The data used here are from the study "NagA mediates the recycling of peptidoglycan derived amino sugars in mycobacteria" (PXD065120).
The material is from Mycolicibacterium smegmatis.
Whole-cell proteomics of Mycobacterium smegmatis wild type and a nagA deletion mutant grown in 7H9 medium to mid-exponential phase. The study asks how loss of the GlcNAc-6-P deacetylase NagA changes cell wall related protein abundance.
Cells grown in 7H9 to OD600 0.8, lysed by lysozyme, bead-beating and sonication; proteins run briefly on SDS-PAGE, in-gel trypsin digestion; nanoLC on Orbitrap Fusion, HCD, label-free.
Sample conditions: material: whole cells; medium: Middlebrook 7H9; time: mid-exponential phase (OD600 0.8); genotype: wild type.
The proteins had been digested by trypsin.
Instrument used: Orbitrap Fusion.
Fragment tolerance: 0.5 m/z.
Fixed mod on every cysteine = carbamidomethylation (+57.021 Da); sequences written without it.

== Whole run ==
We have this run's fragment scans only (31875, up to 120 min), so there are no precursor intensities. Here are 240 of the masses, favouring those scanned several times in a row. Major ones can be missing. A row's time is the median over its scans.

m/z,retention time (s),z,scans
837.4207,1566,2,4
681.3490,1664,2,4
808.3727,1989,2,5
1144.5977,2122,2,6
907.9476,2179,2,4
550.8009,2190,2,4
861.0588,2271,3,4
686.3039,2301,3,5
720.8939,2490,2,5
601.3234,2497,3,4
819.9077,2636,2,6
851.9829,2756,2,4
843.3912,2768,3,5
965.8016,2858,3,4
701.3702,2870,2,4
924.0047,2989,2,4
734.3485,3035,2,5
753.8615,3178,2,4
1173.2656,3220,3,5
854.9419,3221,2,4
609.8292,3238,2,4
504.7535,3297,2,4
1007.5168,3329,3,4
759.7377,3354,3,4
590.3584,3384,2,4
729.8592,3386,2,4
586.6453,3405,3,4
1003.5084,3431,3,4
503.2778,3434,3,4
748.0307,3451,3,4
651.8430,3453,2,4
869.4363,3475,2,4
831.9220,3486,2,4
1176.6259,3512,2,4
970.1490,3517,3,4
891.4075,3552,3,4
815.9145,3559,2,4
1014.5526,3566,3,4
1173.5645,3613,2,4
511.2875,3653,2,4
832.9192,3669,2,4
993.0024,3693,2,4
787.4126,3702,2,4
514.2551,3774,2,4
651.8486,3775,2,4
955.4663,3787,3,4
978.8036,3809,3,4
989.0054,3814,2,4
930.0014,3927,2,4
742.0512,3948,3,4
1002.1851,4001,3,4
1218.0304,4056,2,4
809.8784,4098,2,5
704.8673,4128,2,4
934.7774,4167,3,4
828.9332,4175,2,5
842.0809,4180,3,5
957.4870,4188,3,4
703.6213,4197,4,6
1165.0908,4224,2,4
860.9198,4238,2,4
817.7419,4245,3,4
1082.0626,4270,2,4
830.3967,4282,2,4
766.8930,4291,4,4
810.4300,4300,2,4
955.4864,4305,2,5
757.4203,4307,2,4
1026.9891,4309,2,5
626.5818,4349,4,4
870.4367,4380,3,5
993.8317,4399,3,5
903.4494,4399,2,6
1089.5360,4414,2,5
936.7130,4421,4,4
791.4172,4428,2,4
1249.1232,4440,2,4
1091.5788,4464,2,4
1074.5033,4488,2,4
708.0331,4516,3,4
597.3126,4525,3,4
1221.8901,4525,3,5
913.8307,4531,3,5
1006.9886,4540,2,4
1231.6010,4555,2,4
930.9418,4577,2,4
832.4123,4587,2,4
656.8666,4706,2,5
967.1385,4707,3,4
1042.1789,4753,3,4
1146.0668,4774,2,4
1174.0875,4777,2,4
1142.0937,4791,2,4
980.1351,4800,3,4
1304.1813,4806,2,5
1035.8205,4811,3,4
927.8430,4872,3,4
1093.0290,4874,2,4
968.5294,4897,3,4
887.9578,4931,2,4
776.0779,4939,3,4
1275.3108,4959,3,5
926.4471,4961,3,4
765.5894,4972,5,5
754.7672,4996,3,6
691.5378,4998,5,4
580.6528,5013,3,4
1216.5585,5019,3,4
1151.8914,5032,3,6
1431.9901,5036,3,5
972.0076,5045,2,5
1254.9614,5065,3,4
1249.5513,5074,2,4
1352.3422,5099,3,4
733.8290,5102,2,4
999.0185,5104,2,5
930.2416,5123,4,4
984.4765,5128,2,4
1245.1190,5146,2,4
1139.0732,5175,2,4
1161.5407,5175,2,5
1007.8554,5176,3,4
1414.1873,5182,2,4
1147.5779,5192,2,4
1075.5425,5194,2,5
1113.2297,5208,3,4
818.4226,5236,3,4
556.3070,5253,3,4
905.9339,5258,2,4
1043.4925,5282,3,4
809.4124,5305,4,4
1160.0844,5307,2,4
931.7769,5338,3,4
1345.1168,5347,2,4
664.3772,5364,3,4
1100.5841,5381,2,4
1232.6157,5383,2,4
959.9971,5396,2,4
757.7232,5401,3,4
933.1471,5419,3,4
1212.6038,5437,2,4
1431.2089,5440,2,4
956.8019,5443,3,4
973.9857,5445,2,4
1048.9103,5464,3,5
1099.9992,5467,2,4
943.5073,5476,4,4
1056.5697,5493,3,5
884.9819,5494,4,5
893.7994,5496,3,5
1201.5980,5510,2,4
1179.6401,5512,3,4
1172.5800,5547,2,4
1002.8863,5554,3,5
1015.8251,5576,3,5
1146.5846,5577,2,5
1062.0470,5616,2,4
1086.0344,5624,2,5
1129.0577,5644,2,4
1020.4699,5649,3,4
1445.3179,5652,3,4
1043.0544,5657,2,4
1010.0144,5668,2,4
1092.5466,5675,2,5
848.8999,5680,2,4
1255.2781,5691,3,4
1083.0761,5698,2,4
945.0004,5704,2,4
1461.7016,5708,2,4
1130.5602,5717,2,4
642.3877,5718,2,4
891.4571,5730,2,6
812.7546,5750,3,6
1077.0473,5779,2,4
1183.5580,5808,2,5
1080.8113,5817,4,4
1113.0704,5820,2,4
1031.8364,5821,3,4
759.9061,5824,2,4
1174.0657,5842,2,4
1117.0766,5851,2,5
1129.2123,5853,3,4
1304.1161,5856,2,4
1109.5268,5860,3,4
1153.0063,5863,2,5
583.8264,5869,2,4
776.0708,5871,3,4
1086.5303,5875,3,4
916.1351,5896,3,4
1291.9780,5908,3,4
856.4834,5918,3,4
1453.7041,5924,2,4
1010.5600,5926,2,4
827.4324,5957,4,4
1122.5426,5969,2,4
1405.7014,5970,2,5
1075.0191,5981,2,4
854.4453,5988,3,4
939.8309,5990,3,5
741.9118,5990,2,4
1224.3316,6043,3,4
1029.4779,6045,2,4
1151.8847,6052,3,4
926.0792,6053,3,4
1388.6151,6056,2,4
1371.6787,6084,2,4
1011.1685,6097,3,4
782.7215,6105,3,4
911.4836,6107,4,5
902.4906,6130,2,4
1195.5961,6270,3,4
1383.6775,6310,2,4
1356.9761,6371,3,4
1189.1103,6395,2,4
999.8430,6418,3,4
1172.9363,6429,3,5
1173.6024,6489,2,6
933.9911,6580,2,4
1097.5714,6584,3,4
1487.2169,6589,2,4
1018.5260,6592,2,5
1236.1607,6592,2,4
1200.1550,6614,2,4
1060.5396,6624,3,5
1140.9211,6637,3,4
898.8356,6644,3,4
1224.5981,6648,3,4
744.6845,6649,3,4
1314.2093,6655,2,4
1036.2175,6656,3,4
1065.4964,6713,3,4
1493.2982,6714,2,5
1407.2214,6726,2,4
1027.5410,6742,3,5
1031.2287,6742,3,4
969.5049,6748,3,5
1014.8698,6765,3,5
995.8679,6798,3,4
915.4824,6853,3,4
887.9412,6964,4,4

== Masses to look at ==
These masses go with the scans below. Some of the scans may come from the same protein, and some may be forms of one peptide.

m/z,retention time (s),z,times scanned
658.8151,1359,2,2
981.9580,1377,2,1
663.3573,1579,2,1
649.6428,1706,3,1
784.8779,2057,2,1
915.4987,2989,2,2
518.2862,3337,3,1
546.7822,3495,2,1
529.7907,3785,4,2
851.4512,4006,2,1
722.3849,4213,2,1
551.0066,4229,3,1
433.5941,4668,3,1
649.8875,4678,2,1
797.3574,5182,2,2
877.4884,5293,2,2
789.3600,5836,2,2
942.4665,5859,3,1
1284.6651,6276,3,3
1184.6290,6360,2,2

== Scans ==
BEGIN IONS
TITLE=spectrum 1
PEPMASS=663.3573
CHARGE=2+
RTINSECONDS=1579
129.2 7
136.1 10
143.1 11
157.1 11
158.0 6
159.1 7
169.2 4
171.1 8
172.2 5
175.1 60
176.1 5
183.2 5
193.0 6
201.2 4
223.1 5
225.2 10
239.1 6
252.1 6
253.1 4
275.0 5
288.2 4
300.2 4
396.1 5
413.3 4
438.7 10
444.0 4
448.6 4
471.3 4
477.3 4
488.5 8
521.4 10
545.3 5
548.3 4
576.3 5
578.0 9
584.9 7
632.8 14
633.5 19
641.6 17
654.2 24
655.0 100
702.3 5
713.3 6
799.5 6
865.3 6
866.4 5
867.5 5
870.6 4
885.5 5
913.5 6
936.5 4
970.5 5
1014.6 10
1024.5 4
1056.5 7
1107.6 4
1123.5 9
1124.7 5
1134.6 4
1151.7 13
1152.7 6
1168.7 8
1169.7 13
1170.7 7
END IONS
Ion assignments: a1 129.2 | y1-H2O 157.1 | Imm-W 159.1 | y1 175.1 | y3 413.3 | prec-H2O^2 654.2 | b6 713.3 | y7 799.5 | y8 870.6 | a8 885.5 | b8 913.5 | b9 1014.6 | y9 1056.5 | b10-NH3 1134.6 | b10 1151.7 | y10 1169.7 | y10 13C 1170.7
Best hit: RLWAGETVTHR
Confidence: 99%
Next best: none
Source protein: Alkanesulfonate monooxygenase (MSMEI_2588, I7G721)

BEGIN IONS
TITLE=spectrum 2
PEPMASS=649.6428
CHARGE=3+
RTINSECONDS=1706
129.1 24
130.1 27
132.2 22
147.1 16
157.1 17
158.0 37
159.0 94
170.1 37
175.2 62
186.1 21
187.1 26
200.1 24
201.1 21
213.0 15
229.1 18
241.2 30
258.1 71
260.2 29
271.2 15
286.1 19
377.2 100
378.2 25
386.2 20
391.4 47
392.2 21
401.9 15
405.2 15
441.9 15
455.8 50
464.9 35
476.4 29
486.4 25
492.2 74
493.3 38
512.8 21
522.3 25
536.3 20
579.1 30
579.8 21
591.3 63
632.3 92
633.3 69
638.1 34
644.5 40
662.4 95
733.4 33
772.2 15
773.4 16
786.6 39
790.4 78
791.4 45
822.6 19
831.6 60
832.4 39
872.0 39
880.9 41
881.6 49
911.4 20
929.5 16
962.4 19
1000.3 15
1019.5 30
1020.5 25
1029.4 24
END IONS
Ion assignments: y1-H2O 157.1 | Imm-W 159.0 | y1 175.2 | a2 258.1 | b2 286.1 | y3 377.2 | y3 13C 378.2 | b8^2 or y14^3 464.9 | y4 492.2 | b10-H2O^2 512.8 | b11^2 579.1 | y5 591.3 | y6 662.4 | y7 733.4 | y8-NH3 773.4 | y8 790.4 | y8 13C 791.4 | y17-H2O^2 822.6 | y17^2 831.6 | y18^2 880.9 | b8-NH3 911.4 | y10 962.4 | y11 1019.5
Best hit: WVGRGDKEGGDGAAVDAMR
Confidence: 99%
Next best: none
Source protein: Fructose-1,6-bisphosphatase (glpX, I7FJN7)

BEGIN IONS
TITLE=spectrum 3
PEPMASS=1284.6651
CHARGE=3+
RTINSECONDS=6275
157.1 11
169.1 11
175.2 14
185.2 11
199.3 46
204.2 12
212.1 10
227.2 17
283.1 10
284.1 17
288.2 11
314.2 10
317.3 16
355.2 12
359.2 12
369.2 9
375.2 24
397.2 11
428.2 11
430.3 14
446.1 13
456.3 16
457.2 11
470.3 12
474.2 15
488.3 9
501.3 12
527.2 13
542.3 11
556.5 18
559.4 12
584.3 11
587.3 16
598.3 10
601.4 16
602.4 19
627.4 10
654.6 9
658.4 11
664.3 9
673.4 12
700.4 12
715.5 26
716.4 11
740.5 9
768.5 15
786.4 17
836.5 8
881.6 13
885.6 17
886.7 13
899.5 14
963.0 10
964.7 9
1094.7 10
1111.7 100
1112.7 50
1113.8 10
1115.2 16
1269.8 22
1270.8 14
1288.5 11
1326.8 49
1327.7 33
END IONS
Ion assignments: y1 175.2 | a2 199.3 | b2 227.2 | y2 288.2 | b3 314.2 | y3 359.2 | y4 430.3 | y5 501.3 | y11^2 556.5 | b6 601.4 | y6 602.4 | b7 700.4 | y7 715.5 | y7 13C 716.4 | b10-H2O 881.6 | y9 885.6 | b10 899.5 | y11-NH3 1094.7 | y11 1111.7 | y11 13C 1112.7 | y13 1269.8 | y13 13C 1270.8 | y14 1326.8 | y14 13C 1327.7
Best hit: LISDGDVAGAISACRPDSGTDLLAGIGGTPEGIITAAAIR
Confidence: 90%
Next best: none
Source protein: Fructose-1,6-bisphosphatase (glpX, I7FJN7)

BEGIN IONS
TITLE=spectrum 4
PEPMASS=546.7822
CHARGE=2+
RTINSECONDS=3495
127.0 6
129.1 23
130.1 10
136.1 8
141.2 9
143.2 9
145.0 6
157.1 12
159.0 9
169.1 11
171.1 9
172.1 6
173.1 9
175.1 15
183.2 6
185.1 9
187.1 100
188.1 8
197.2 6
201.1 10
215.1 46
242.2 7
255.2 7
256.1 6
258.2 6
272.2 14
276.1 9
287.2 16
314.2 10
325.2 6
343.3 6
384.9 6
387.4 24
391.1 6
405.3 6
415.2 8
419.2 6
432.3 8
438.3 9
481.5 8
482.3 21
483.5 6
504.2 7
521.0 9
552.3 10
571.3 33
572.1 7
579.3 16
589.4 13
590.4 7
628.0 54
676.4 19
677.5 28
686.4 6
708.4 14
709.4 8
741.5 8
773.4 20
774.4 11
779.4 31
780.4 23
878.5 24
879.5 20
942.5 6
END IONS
Ion assignments: y1-H2O 129.1 | a2 187.1 | b2-H2O 197.2 | b2 215.1 | y2-H2O 258.2 | y2 276.1 | b3 314.2 | y4-NH3 415.2 | y4 432.3 | y5 579.3 | y6 708.4 | y6 13C 709.4 | y7 779.4 | y8 878.5
Best hit: DVVAEFGVEK
Confidence: 99%
Next best: none
Source protein: Diaminopimelate decarboxylase (lysA, Q9X5M1)

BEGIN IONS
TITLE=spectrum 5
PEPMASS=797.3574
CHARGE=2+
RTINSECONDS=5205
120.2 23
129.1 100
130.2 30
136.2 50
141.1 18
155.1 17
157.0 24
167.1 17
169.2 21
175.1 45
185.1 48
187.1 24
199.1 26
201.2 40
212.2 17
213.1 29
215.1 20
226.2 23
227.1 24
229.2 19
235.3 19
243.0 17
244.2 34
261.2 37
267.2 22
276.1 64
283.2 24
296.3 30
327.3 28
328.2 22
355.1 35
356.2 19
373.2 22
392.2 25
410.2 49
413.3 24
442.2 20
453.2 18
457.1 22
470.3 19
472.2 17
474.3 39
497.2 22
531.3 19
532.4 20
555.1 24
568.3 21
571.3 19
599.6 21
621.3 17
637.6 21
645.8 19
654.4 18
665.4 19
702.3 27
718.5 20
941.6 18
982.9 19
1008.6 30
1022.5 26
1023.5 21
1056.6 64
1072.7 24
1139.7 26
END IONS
Ion assignments: Imm-F 120.2 | b2 129.1 | Imm-Y 136.2 | y2-NH3 244.2 | y2 261.2 | b3 276.1 | y3 392.2 | y5 702.3 | y9 1056.6
Best hit: GAM[Oxidation]FDPSAVFYMNK
Confidence: 99%
Next best: none
Source protein: Fructose-1,6-bisphosphatase (glpX, I7FJN7)

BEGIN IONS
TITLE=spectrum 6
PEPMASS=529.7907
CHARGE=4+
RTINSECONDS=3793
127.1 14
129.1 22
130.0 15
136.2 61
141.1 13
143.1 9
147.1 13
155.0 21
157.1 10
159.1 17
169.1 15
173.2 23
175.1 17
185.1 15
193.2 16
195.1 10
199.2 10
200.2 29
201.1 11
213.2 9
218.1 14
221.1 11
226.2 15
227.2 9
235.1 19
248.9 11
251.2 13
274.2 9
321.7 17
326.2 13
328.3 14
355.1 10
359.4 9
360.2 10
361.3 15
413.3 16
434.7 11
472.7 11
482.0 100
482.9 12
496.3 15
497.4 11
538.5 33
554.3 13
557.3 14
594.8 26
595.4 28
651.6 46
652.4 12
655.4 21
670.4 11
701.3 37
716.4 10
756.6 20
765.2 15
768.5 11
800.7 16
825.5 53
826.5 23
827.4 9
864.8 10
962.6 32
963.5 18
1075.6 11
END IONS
Ion assignments: Imm-Y 136.2 | y1-H2O 157.1 | y1 175.1 | a2 193.2 | b2 221.1 | y6^2 328.3 | y3 360.2 | y8^2 413.3 | y9^2 482.0 | y10^2 538.5 | y5 554.3 | y12^2 651.6 | y6 655.4 | y13^2 701.3 | b8 716.4 | y14^2 765.2 | y7 768.5 | y15^2 800.7 | y8 825.5 | y8 13C 826.5 | y17^2 864.8 | y9 962.6 | y9 13C 963.5 | y10 1075.6
Best hit: YGPAGAAQVLLIHGLTGHGQR
Confidence: 99%
Next best: none
Source protein: Hydrolase, alpha/beta fold LipV (lipV, I7FA07)

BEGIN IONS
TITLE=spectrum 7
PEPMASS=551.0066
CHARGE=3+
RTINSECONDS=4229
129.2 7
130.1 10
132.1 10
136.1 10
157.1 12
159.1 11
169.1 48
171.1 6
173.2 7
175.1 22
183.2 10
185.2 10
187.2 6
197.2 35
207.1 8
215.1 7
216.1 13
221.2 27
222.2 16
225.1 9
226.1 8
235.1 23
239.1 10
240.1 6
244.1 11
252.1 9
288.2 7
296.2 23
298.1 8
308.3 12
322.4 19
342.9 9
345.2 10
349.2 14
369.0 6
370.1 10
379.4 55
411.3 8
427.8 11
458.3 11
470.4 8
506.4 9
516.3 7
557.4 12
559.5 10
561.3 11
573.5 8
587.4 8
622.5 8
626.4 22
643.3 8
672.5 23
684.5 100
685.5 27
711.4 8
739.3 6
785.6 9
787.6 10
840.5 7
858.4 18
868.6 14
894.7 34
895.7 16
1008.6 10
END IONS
Ion assignments: y1-H2O 157.1 | a2 169.1 | y1 175.1 | b2 197.2 | b3 296.2 | b6^2 322.4 | y6^2 342.9 | b7^2 379.4 | b8^2 427.8 | b5 506.4 | y10^2 573.5 | y5 587.4 | y6 684.5 | y6 13C 685.5 | y8 894.7 | y8 13C 895.7 | y9 1008.6
Best hit: PVVLPHNPIPTVLVR
Confidence: 99%
Next best: none
Source protein: Hydrolase, alpha/beta fold LipV (lipV, I7FA07)

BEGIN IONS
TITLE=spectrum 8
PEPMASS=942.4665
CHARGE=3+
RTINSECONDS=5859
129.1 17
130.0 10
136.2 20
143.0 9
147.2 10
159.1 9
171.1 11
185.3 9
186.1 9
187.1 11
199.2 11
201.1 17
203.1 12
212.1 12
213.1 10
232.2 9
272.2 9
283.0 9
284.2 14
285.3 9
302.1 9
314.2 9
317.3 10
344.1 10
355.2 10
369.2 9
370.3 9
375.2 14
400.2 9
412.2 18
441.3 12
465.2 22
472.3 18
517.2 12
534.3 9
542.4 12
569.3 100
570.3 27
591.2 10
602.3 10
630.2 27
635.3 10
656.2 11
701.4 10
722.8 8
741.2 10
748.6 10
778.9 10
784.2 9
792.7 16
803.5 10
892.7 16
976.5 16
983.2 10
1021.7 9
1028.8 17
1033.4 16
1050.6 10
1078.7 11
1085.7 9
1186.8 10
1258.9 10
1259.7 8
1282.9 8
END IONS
Ion assignments: y1-H2O 129.1 | Imm-Y 136.2 | y1 147.2 | b2-H2O 171.1 | b3 317.3 | y3 375.2 | y7^2 400.2 | y4 472.3 | y5 569.3 | y5 13C 570.3 | b13^2 or b6-H2O 630.2 | y14^2 784.2 | y9 1033.4
Best hit: TSQMSIVDLGGGLGISYLPHDDPPPMK
Confidence: 90%
Next best: none
Source protein: Diaminopimelate decarboxylase (lysA, Q9X5M1)

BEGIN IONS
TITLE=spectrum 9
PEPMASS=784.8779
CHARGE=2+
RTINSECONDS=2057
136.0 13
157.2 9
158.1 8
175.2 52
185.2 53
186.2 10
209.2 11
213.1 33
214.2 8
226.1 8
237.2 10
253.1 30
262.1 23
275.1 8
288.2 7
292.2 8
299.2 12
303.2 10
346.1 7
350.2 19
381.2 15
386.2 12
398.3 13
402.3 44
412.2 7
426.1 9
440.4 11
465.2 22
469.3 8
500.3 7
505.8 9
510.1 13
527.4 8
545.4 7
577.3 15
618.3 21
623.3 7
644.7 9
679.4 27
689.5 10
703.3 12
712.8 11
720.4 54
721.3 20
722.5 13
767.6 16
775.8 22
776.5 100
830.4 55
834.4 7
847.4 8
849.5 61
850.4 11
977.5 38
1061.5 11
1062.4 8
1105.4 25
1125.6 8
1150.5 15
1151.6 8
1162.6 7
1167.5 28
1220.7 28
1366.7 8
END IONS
Ion assignments: Imm-Y 136.0 | y1-H2O 157.2 | y1 175.2 | y2 288.2 | a2 292.2 | b2-NH3 303.2 | y3 402.3 | y4-NH3 500.3 | a5 577.3 | b6-NH3 703.3 | b6 720.4 | b6 13C 721.3 | prec-H2O^2 775.8 | b8 834.4 | y8 849.5 | y8 13C 850.4 | y11 1150.5 | y11 13C 1151.6 | b11 1167.5 | a13 1366.7
Best hit: RYVSVDGGMSDNIR
Confidence: 90%
Next best: none
Source protein: Diaminopimelate decarboxylase (lysA, Q9X5M1)

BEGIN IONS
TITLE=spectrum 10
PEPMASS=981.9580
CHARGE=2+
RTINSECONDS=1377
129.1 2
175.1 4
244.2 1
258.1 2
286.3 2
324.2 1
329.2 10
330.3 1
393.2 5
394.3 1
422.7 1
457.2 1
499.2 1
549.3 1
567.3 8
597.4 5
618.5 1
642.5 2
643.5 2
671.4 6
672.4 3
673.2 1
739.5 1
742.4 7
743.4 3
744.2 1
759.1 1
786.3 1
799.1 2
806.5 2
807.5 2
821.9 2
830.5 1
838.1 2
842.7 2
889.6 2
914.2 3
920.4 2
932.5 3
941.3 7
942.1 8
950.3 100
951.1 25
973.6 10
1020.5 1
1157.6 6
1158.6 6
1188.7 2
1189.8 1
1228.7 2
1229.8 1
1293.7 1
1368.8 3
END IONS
Against scan 2, this peptide measures about 15.99 Da heavier. The peaks in common include scan 2's y1. Shifted by that mass: scan 2's y3 to 393.2, y8 to 806.5.
Ion assignments: y1 175.1 | y3 393.2 | y3 13C 394.3 | b6 671.4 | b6 13C 672.4 | y8 806.5 | b11 1157.6
Best hit: WVGRGDKEGGDGAAVDAM[Oxidation]R
Confidence: 90%
Next best: none
Source protein: Fructose-1,6-bisphosphatase (glpX, I7FJN7)

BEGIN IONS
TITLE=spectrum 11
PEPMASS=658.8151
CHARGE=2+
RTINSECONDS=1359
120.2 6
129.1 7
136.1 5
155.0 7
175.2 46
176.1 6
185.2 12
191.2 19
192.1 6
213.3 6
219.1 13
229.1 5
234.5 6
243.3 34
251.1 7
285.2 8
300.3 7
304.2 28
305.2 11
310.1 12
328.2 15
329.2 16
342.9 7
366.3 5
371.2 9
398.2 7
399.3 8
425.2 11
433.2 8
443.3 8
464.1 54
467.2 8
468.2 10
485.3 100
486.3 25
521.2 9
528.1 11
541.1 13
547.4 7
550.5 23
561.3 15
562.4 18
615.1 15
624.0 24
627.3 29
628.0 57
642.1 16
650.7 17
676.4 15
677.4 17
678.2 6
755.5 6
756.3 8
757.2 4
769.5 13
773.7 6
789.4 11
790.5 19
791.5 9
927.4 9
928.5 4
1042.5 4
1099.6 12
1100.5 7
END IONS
Ion assignments: Imm-F 120.2 | y1 175.2 | a2 191.2 | b2 219.1 | y2 304.2 | y3 433.2 | y7^2 464.1 | y4 561.3 | y5 676.4 | b7 756.3 | b7 13C 757.2 | y6 789.4
Best hit: AFGDHLDKEER
Confidence: 99%
Next best: none
Source protein: Alkanesulfonate monooxygenase (MSMEI_2588, I7G721)

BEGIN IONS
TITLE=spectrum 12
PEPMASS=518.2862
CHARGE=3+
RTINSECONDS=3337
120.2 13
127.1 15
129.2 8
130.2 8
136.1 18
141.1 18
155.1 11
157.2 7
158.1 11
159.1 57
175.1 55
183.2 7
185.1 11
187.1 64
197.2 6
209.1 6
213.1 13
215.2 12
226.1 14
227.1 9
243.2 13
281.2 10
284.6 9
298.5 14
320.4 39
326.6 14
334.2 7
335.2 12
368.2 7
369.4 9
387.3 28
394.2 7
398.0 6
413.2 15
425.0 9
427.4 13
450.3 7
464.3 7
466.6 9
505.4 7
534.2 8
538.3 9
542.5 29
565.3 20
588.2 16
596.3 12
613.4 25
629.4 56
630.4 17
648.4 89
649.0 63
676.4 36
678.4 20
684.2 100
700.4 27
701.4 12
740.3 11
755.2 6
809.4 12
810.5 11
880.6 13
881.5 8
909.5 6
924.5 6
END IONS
Ion assignments: y1-H2O 157.2 | y1-NH3 158.1 | a2 159.1 | y1 175.1 | b2 187.1 | y3 387.3 | b8^2 427.4 | y8^2 464.3 | y9^2 542.5 | y5 629.4 | y5 13C 630.4 | y11^2 648.4 | y12^2 684.2 | y6 700.4 | y6 13C 701.4 | b7 740.3 | y8-H2O 909.5 | b9 924.5
Best hit: GEAPDRNLALELVR
Confidence: 99%
Next best: none
Source protein: Fructose-1,6-bisphosphatase (glpX, I7FJN7)

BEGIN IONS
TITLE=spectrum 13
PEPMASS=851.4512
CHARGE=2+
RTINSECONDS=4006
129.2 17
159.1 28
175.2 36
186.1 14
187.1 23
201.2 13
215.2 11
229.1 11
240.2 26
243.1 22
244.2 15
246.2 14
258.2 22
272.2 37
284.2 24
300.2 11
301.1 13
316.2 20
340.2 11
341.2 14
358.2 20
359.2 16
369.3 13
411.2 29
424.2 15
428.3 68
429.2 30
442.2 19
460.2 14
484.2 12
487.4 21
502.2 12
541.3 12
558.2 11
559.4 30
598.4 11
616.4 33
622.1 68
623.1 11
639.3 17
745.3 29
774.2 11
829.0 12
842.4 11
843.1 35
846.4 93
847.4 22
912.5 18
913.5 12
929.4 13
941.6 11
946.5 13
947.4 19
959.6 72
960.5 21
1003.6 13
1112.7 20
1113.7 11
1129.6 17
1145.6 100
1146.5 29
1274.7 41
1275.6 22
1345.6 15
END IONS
Ion assignments: b2 159.1 | y1 175.2 | b3-H2O 240.2 | b3 258.2 | y2 272.2 | y3-NH3 411.2 | y3 428.3 | b5-H2O 442.2 | b5 460.2 | y10^2 622.1 | y5-NH3 639.3 | prec-H2O^2 842.4 | y7-NH3 912.5 | y7-NH3 13C 913.5 | y7 929.4 | y9-NH3 1112.7 | y9-NH3 13C 1113.7 | y9 1129.6 | b12 1274.7 | b12 13C 1275.6
Best hit: ASVSDITVCILDRPR
Confidence: 99%
Next best: none
Source protein: Fructose-1,6-bisphosphatase (glpX, I7FJN7)

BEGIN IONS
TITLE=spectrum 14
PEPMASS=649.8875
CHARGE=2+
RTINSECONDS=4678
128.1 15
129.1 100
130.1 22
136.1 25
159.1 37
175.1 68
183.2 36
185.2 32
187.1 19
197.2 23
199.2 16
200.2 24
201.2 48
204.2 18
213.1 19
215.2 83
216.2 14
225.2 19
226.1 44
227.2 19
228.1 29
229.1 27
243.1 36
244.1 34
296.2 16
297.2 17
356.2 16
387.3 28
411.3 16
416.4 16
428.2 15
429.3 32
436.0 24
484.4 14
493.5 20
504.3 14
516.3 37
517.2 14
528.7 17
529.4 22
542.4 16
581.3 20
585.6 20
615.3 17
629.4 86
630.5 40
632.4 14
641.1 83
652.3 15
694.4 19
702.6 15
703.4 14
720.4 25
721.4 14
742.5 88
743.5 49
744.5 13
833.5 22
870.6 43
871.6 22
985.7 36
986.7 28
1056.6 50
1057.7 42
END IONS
Ion assignments: y1 175.1 | a2 215.2 | b2-H2O 225.2 | b2 243.1 | b3-H2O 296.2 | y3 387.3 | b4-H2O 411.3 | b4 429.3 | y7^2 436.0 | y8^2 493.5 | y4 516.3 | y4 13C 517.2 | y10^2 585.6 | y5 629.4 | y5 13C 630.5 | prec-H2O^2 641.1 | y6 742.5 | y6 13C 743.5 | y7 870.6 | y7 13C 871.6 | y8 985.7 | y8 13C 986.7 | y9 1056.6 | y9 13C 1057.7
Best hit: ELADKLLEIVR
Confidence: 99%
Next best: none
Source protein: Diaminopimelate decarboxylase (lysA, Q9X5M1)

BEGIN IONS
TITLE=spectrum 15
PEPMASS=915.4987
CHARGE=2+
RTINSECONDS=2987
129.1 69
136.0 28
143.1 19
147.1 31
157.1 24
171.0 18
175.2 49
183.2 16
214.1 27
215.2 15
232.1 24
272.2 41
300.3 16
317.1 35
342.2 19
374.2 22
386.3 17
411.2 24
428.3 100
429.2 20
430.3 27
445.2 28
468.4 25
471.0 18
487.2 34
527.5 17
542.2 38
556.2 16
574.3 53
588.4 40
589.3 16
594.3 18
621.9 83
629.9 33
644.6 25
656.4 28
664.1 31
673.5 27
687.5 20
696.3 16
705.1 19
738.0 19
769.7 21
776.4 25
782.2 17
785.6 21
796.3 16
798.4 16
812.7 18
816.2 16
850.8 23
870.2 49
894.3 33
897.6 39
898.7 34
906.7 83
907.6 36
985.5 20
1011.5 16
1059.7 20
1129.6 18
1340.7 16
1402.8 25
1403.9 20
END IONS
Compared with scan 13, this peptide measures about 128.10 Da heavier. Recurring here: that scan's y1, y2, y3, y9 and y10^2. Shifted by that mass: scan 13's b3 to 386.3 (b4 here), b5 to 588.4 (b6 here), b12 to 1402.8 (b13 here).
Ion assignments: y1-H2O 157.1 | y1 175.2 | b2-NH3 183.2 | y2 272.2 | b4 386.3 | y3-NH3 411.2 | y3 428.3 | y3 13C 429.2 | a5 445.2 | b6 588.4 | b6 13C 589.3 | y10^2 621.9 | y5 656.4 | y14^2 816.2 | prec-H2O^2 906.7 | y9 1129.6 | b13 1402.8 | b13 13C 1403.9
Best hit: KASVSDITVCILDRPR
Confidence: 99%
Next best: none
Source protein: Fructose-1,6-bisphosphatase (glpX, I7FJN7)

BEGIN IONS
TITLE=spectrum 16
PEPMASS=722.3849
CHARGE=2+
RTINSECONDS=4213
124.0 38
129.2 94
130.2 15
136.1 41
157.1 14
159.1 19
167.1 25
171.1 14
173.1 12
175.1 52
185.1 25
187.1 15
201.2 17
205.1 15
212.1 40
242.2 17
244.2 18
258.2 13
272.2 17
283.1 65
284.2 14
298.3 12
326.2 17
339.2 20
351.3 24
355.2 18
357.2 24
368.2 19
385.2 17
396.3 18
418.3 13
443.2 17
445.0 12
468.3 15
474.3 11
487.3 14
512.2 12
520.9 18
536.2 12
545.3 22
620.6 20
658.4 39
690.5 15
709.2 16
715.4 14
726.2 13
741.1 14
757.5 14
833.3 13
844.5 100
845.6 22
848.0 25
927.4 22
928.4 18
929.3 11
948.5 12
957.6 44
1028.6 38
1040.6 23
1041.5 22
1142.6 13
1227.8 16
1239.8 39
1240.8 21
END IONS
Ion assignments: y1-H2O 157.1 | y1 175.1 | b2-H2O 187.1 | b2 205.1 | y3-H2O 357.2 | y4 474.3 | b5 487.3 | y5 545.3 | y12^2 620.6 | y6 658.4 | y7 757.5 | y8 844.5 | y8 13C 845.6 | y9 957.6 | y10 1028.6 | y11 1142.6 | y12 1239.8 | y12 13C 1240.8
Best hit: GM[Oxidation]PNAISVLAVAER
Confidence: 99%
Next best: none
Source protein: Fructose-1,6-bisphosphatase (glpX, I7FJN7)

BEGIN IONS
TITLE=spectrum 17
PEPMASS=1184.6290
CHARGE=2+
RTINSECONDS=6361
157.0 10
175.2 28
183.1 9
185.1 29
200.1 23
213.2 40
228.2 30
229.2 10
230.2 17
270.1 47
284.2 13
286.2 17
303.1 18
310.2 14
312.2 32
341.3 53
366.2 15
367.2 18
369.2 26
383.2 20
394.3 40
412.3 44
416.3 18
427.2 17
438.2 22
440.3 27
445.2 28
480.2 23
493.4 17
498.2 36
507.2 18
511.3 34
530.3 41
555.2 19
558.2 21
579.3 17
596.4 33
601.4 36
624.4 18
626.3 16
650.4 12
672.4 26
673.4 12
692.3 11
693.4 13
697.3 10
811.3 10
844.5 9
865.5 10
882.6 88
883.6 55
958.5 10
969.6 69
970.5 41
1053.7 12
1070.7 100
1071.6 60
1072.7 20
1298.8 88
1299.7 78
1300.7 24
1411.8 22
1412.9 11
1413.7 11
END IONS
Ion assignments: y1 175.2 | b2 185.1 | a3 228.2 | y2-NH3 286.2 | y2 303.1 | y3 416.3 | y4 530.3 | a7 596.4 | y5 601.4 | b7 624.4 | y6 672.4 | y6 13C 673.4 | y8-NH3 865.5 | y8 882.6 | y8 13C 883.6 | y9 969.6 | y9 13C 970.5 | y10-NH3 1053.7 | y10 1070.7 | y10 13C 1071.6 | y12 1298.8 | y12 13C 1299.7 | y13 1411.8 | y13 13C 1412.9
Best hit: IAAGPDVADFIDITSPIAANIQR
Confidence: 99%
Next best: none
Source protein: Fructose-1,6-bisphosphatase (glpX, I7FJN7)

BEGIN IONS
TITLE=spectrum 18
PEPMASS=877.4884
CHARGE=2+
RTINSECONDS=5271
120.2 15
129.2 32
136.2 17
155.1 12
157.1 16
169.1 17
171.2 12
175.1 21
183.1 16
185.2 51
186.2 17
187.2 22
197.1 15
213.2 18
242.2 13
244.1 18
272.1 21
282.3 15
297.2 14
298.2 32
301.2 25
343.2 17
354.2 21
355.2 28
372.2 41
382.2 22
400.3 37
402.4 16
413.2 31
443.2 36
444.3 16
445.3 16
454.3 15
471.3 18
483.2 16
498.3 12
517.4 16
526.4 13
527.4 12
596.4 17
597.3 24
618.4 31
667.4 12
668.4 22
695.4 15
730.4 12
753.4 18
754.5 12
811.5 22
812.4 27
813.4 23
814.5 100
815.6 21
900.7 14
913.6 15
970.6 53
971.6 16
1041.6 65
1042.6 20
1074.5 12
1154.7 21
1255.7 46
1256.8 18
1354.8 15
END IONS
Ion assignments: b2 or y1-H2O 129.2 | b3 244.1 | b4 301.2 | a5 372.2 | b5-H2O 382.2 | b5 400.3 | y4 402.4 | a6 471.3 | y5 517.4 | y6 618.4 | b8-H2O 695.4 | y8 814.5 | y8 13C 815.6 | y9 913.6 | y10 970.6 | y10 13C 971.6 | y11 1041.6 | y11 13C 1042.6 | y12 1154.7 | y13 1255.7 | y13 13C 1256.8 | y14 1354.8
Best hit: GADGVVTIAGVPVTDLAAK
Confidence: 99%
Next best: none
Source protein: Diaminopimelate decarboxylase (lysA, Q9X5M1)

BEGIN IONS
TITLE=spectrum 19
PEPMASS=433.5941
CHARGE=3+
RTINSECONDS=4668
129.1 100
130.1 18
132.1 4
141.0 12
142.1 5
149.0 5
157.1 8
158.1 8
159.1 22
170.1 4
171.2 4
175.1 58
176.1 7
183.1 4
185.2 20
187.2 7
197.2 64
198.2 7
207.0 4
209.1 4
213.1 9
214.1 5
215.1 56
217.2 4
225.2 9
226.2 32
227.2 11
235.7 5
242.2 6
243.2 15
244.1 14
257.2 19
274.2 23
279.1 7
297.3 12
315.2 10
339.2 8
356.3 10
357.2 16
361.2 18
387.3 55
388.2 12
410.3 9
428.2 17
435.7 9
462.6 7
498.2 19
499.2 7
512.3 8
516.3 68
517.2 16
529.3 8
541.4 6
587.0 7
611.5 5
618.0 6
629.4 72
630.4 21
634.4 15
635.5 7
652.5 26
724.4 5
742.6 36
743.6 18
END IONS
The same neutral mass as scan 14, at another charge and at about the same time. The peaks in common include that scan's b2, y1, y3, y4, y5, y6 and y7^2.
Ion assignments: y1 175.1 | a2 215.1 | b2-H2O 225.2 | b2 243.2 | y2-NH3 257.2 | y2 274.2 | b5^2 279.1 | y5^2 315.2 | y3 387.3 | y3 13C 388.2 | y7^2 435.7 | y4 516.3 | y4 13C 517.2 | y5 629.4 | y5 13C 630.4 | y6 742.6 | y6 13C 743.6
Best hit: ELADKLLEIVR
Confidence: 99%
Next best: none
Source protein: Diaminopimelate decarboxylase (lysA, Q9X5M1)

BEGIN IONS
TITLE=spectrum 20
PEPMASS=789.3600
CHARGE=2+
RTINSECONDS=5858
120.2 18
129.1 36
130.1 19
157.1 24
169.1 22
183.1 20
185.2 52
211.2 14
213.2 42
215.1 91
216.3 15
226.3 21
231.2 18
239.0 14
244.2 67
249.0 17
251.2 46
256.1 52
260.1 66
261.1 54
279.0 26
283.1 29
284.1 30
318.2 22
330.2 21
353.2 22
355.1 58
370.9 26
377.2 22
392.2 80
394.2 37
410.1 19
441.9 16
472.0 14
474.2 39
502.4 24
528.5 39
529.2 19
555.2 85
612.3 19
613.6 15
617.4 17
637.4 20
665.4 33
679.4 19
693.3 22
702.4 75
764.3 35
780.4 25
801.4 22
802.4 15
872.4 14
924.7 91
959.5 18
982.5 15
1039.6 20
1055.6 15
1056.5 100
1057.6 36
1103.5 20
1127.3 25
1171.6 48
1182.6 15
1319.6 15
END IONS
Compared with scan 5, this peptide measures about 15.99 Da lighter. The peaks in common include scan 5's b2, y3, y5 and y9. Shifted by that mass: scan 5's b3 to 260.1.
Ion assignments: Imm-F 120.2 | b2 129.1 | y2-NH3 244.2 | b3 260.1 | y3 392.2 | y4 555.2 | y5 702.4 | prec-H2O^2 780.4 | y6 801.4 | y7 872.4 | y8 959.5 | y9-NH3 1039.6 | y9 1056.5 | y9 13C 1057.6 | y10 1171.6
Best hit: GAMFDPSAVFYMNK
Confidence: 99%
Next best: none
Source protein: Fructose-1,6-bisphosphatase (glpX, I7FJN7)

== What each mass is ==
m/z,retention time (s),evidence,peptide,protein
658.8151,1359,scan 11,AFGDHLDKEER,Alkanesulfonate monooxygenase (I7G721)
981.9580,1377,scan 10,WVGRGDKEGGDGAAVDAM[Oxidation]R,glpX
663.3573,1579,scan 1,RLWAGETVTHR,Alkanesulfonate monooxygenase (I7G721)
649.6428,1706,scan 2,WVGRGDKEGGDGAAVDAMR,glpX
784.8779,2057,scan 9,RYVSVDGGMSDNIR,lysA
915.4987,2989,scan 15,KASVSDITVCILDRPR,glpX
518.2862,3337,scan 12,GEAPDRNLALELVR,glpX
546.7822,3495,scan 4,DVVAEFGVEK,lysA
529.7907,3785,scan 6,YGPAGAAQVLLIHGLTGHGQR,lipV
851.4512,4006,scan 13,ASVSDITVCILDRPR,glpX
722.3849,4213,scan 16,GM[Oxidation]PNAISVLAVAER,glpX
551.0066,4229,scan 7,PVVLPHNPIPTVLVR,lipV
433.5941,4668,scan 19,ELADKLLEIVR,lysA
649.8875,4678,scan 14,ELADKLLEIVR,lysA
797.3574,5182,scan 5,GAM[Oxidation]FDPSAVFYMNK,glpX
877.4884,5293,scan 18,GADGVVTIAGVPVTDLAAK,lysA
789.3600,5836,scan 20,GAMFDPSAVFYMNK,glpX
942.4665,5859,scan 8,TSQMSIVDLGGGLGISYLPHDDPPPMK,lysA
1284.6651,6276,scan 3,LISDGDVAGAISACRPDSGTDLLAGIGGTPEGIITAAAIR,glpX
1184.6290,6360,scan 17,IAAGPDVADFIDITSPIAANIQR,glpX

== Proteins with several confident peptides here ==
- Scans 1 and 11: 2 peptides of Alkanesulfonate monooxygenase (MSMEI_2588, I7G721). These scans cover residues 127-137 and 150-160 of its 389 residues.
- Scans 2, 3, 5, 10, 12, 13, 15, 16, 17 and 20: 8 peptides of Fructose-1,6-bisphosphatase (glpX, I7FJN7). These scans cover residues 25-38, 50-68, 123-173, 179-194 and 211-250 of its 361 residues.
- Scans 4, 8, 9, 14, 18 and 19: 5 peptides of Diaminopimelate decarboxylase (lysA, Q9X5M1). These scans cover residues 44-62, 262-309 and 356-369 of its 474 residues.
- Scans 6 and 7: 2 peptides of Hydrolase, alpha/beta fold LipV (lipV, I7FA07). These scans cover residues 11-31 and 190-204 of its 257 residues.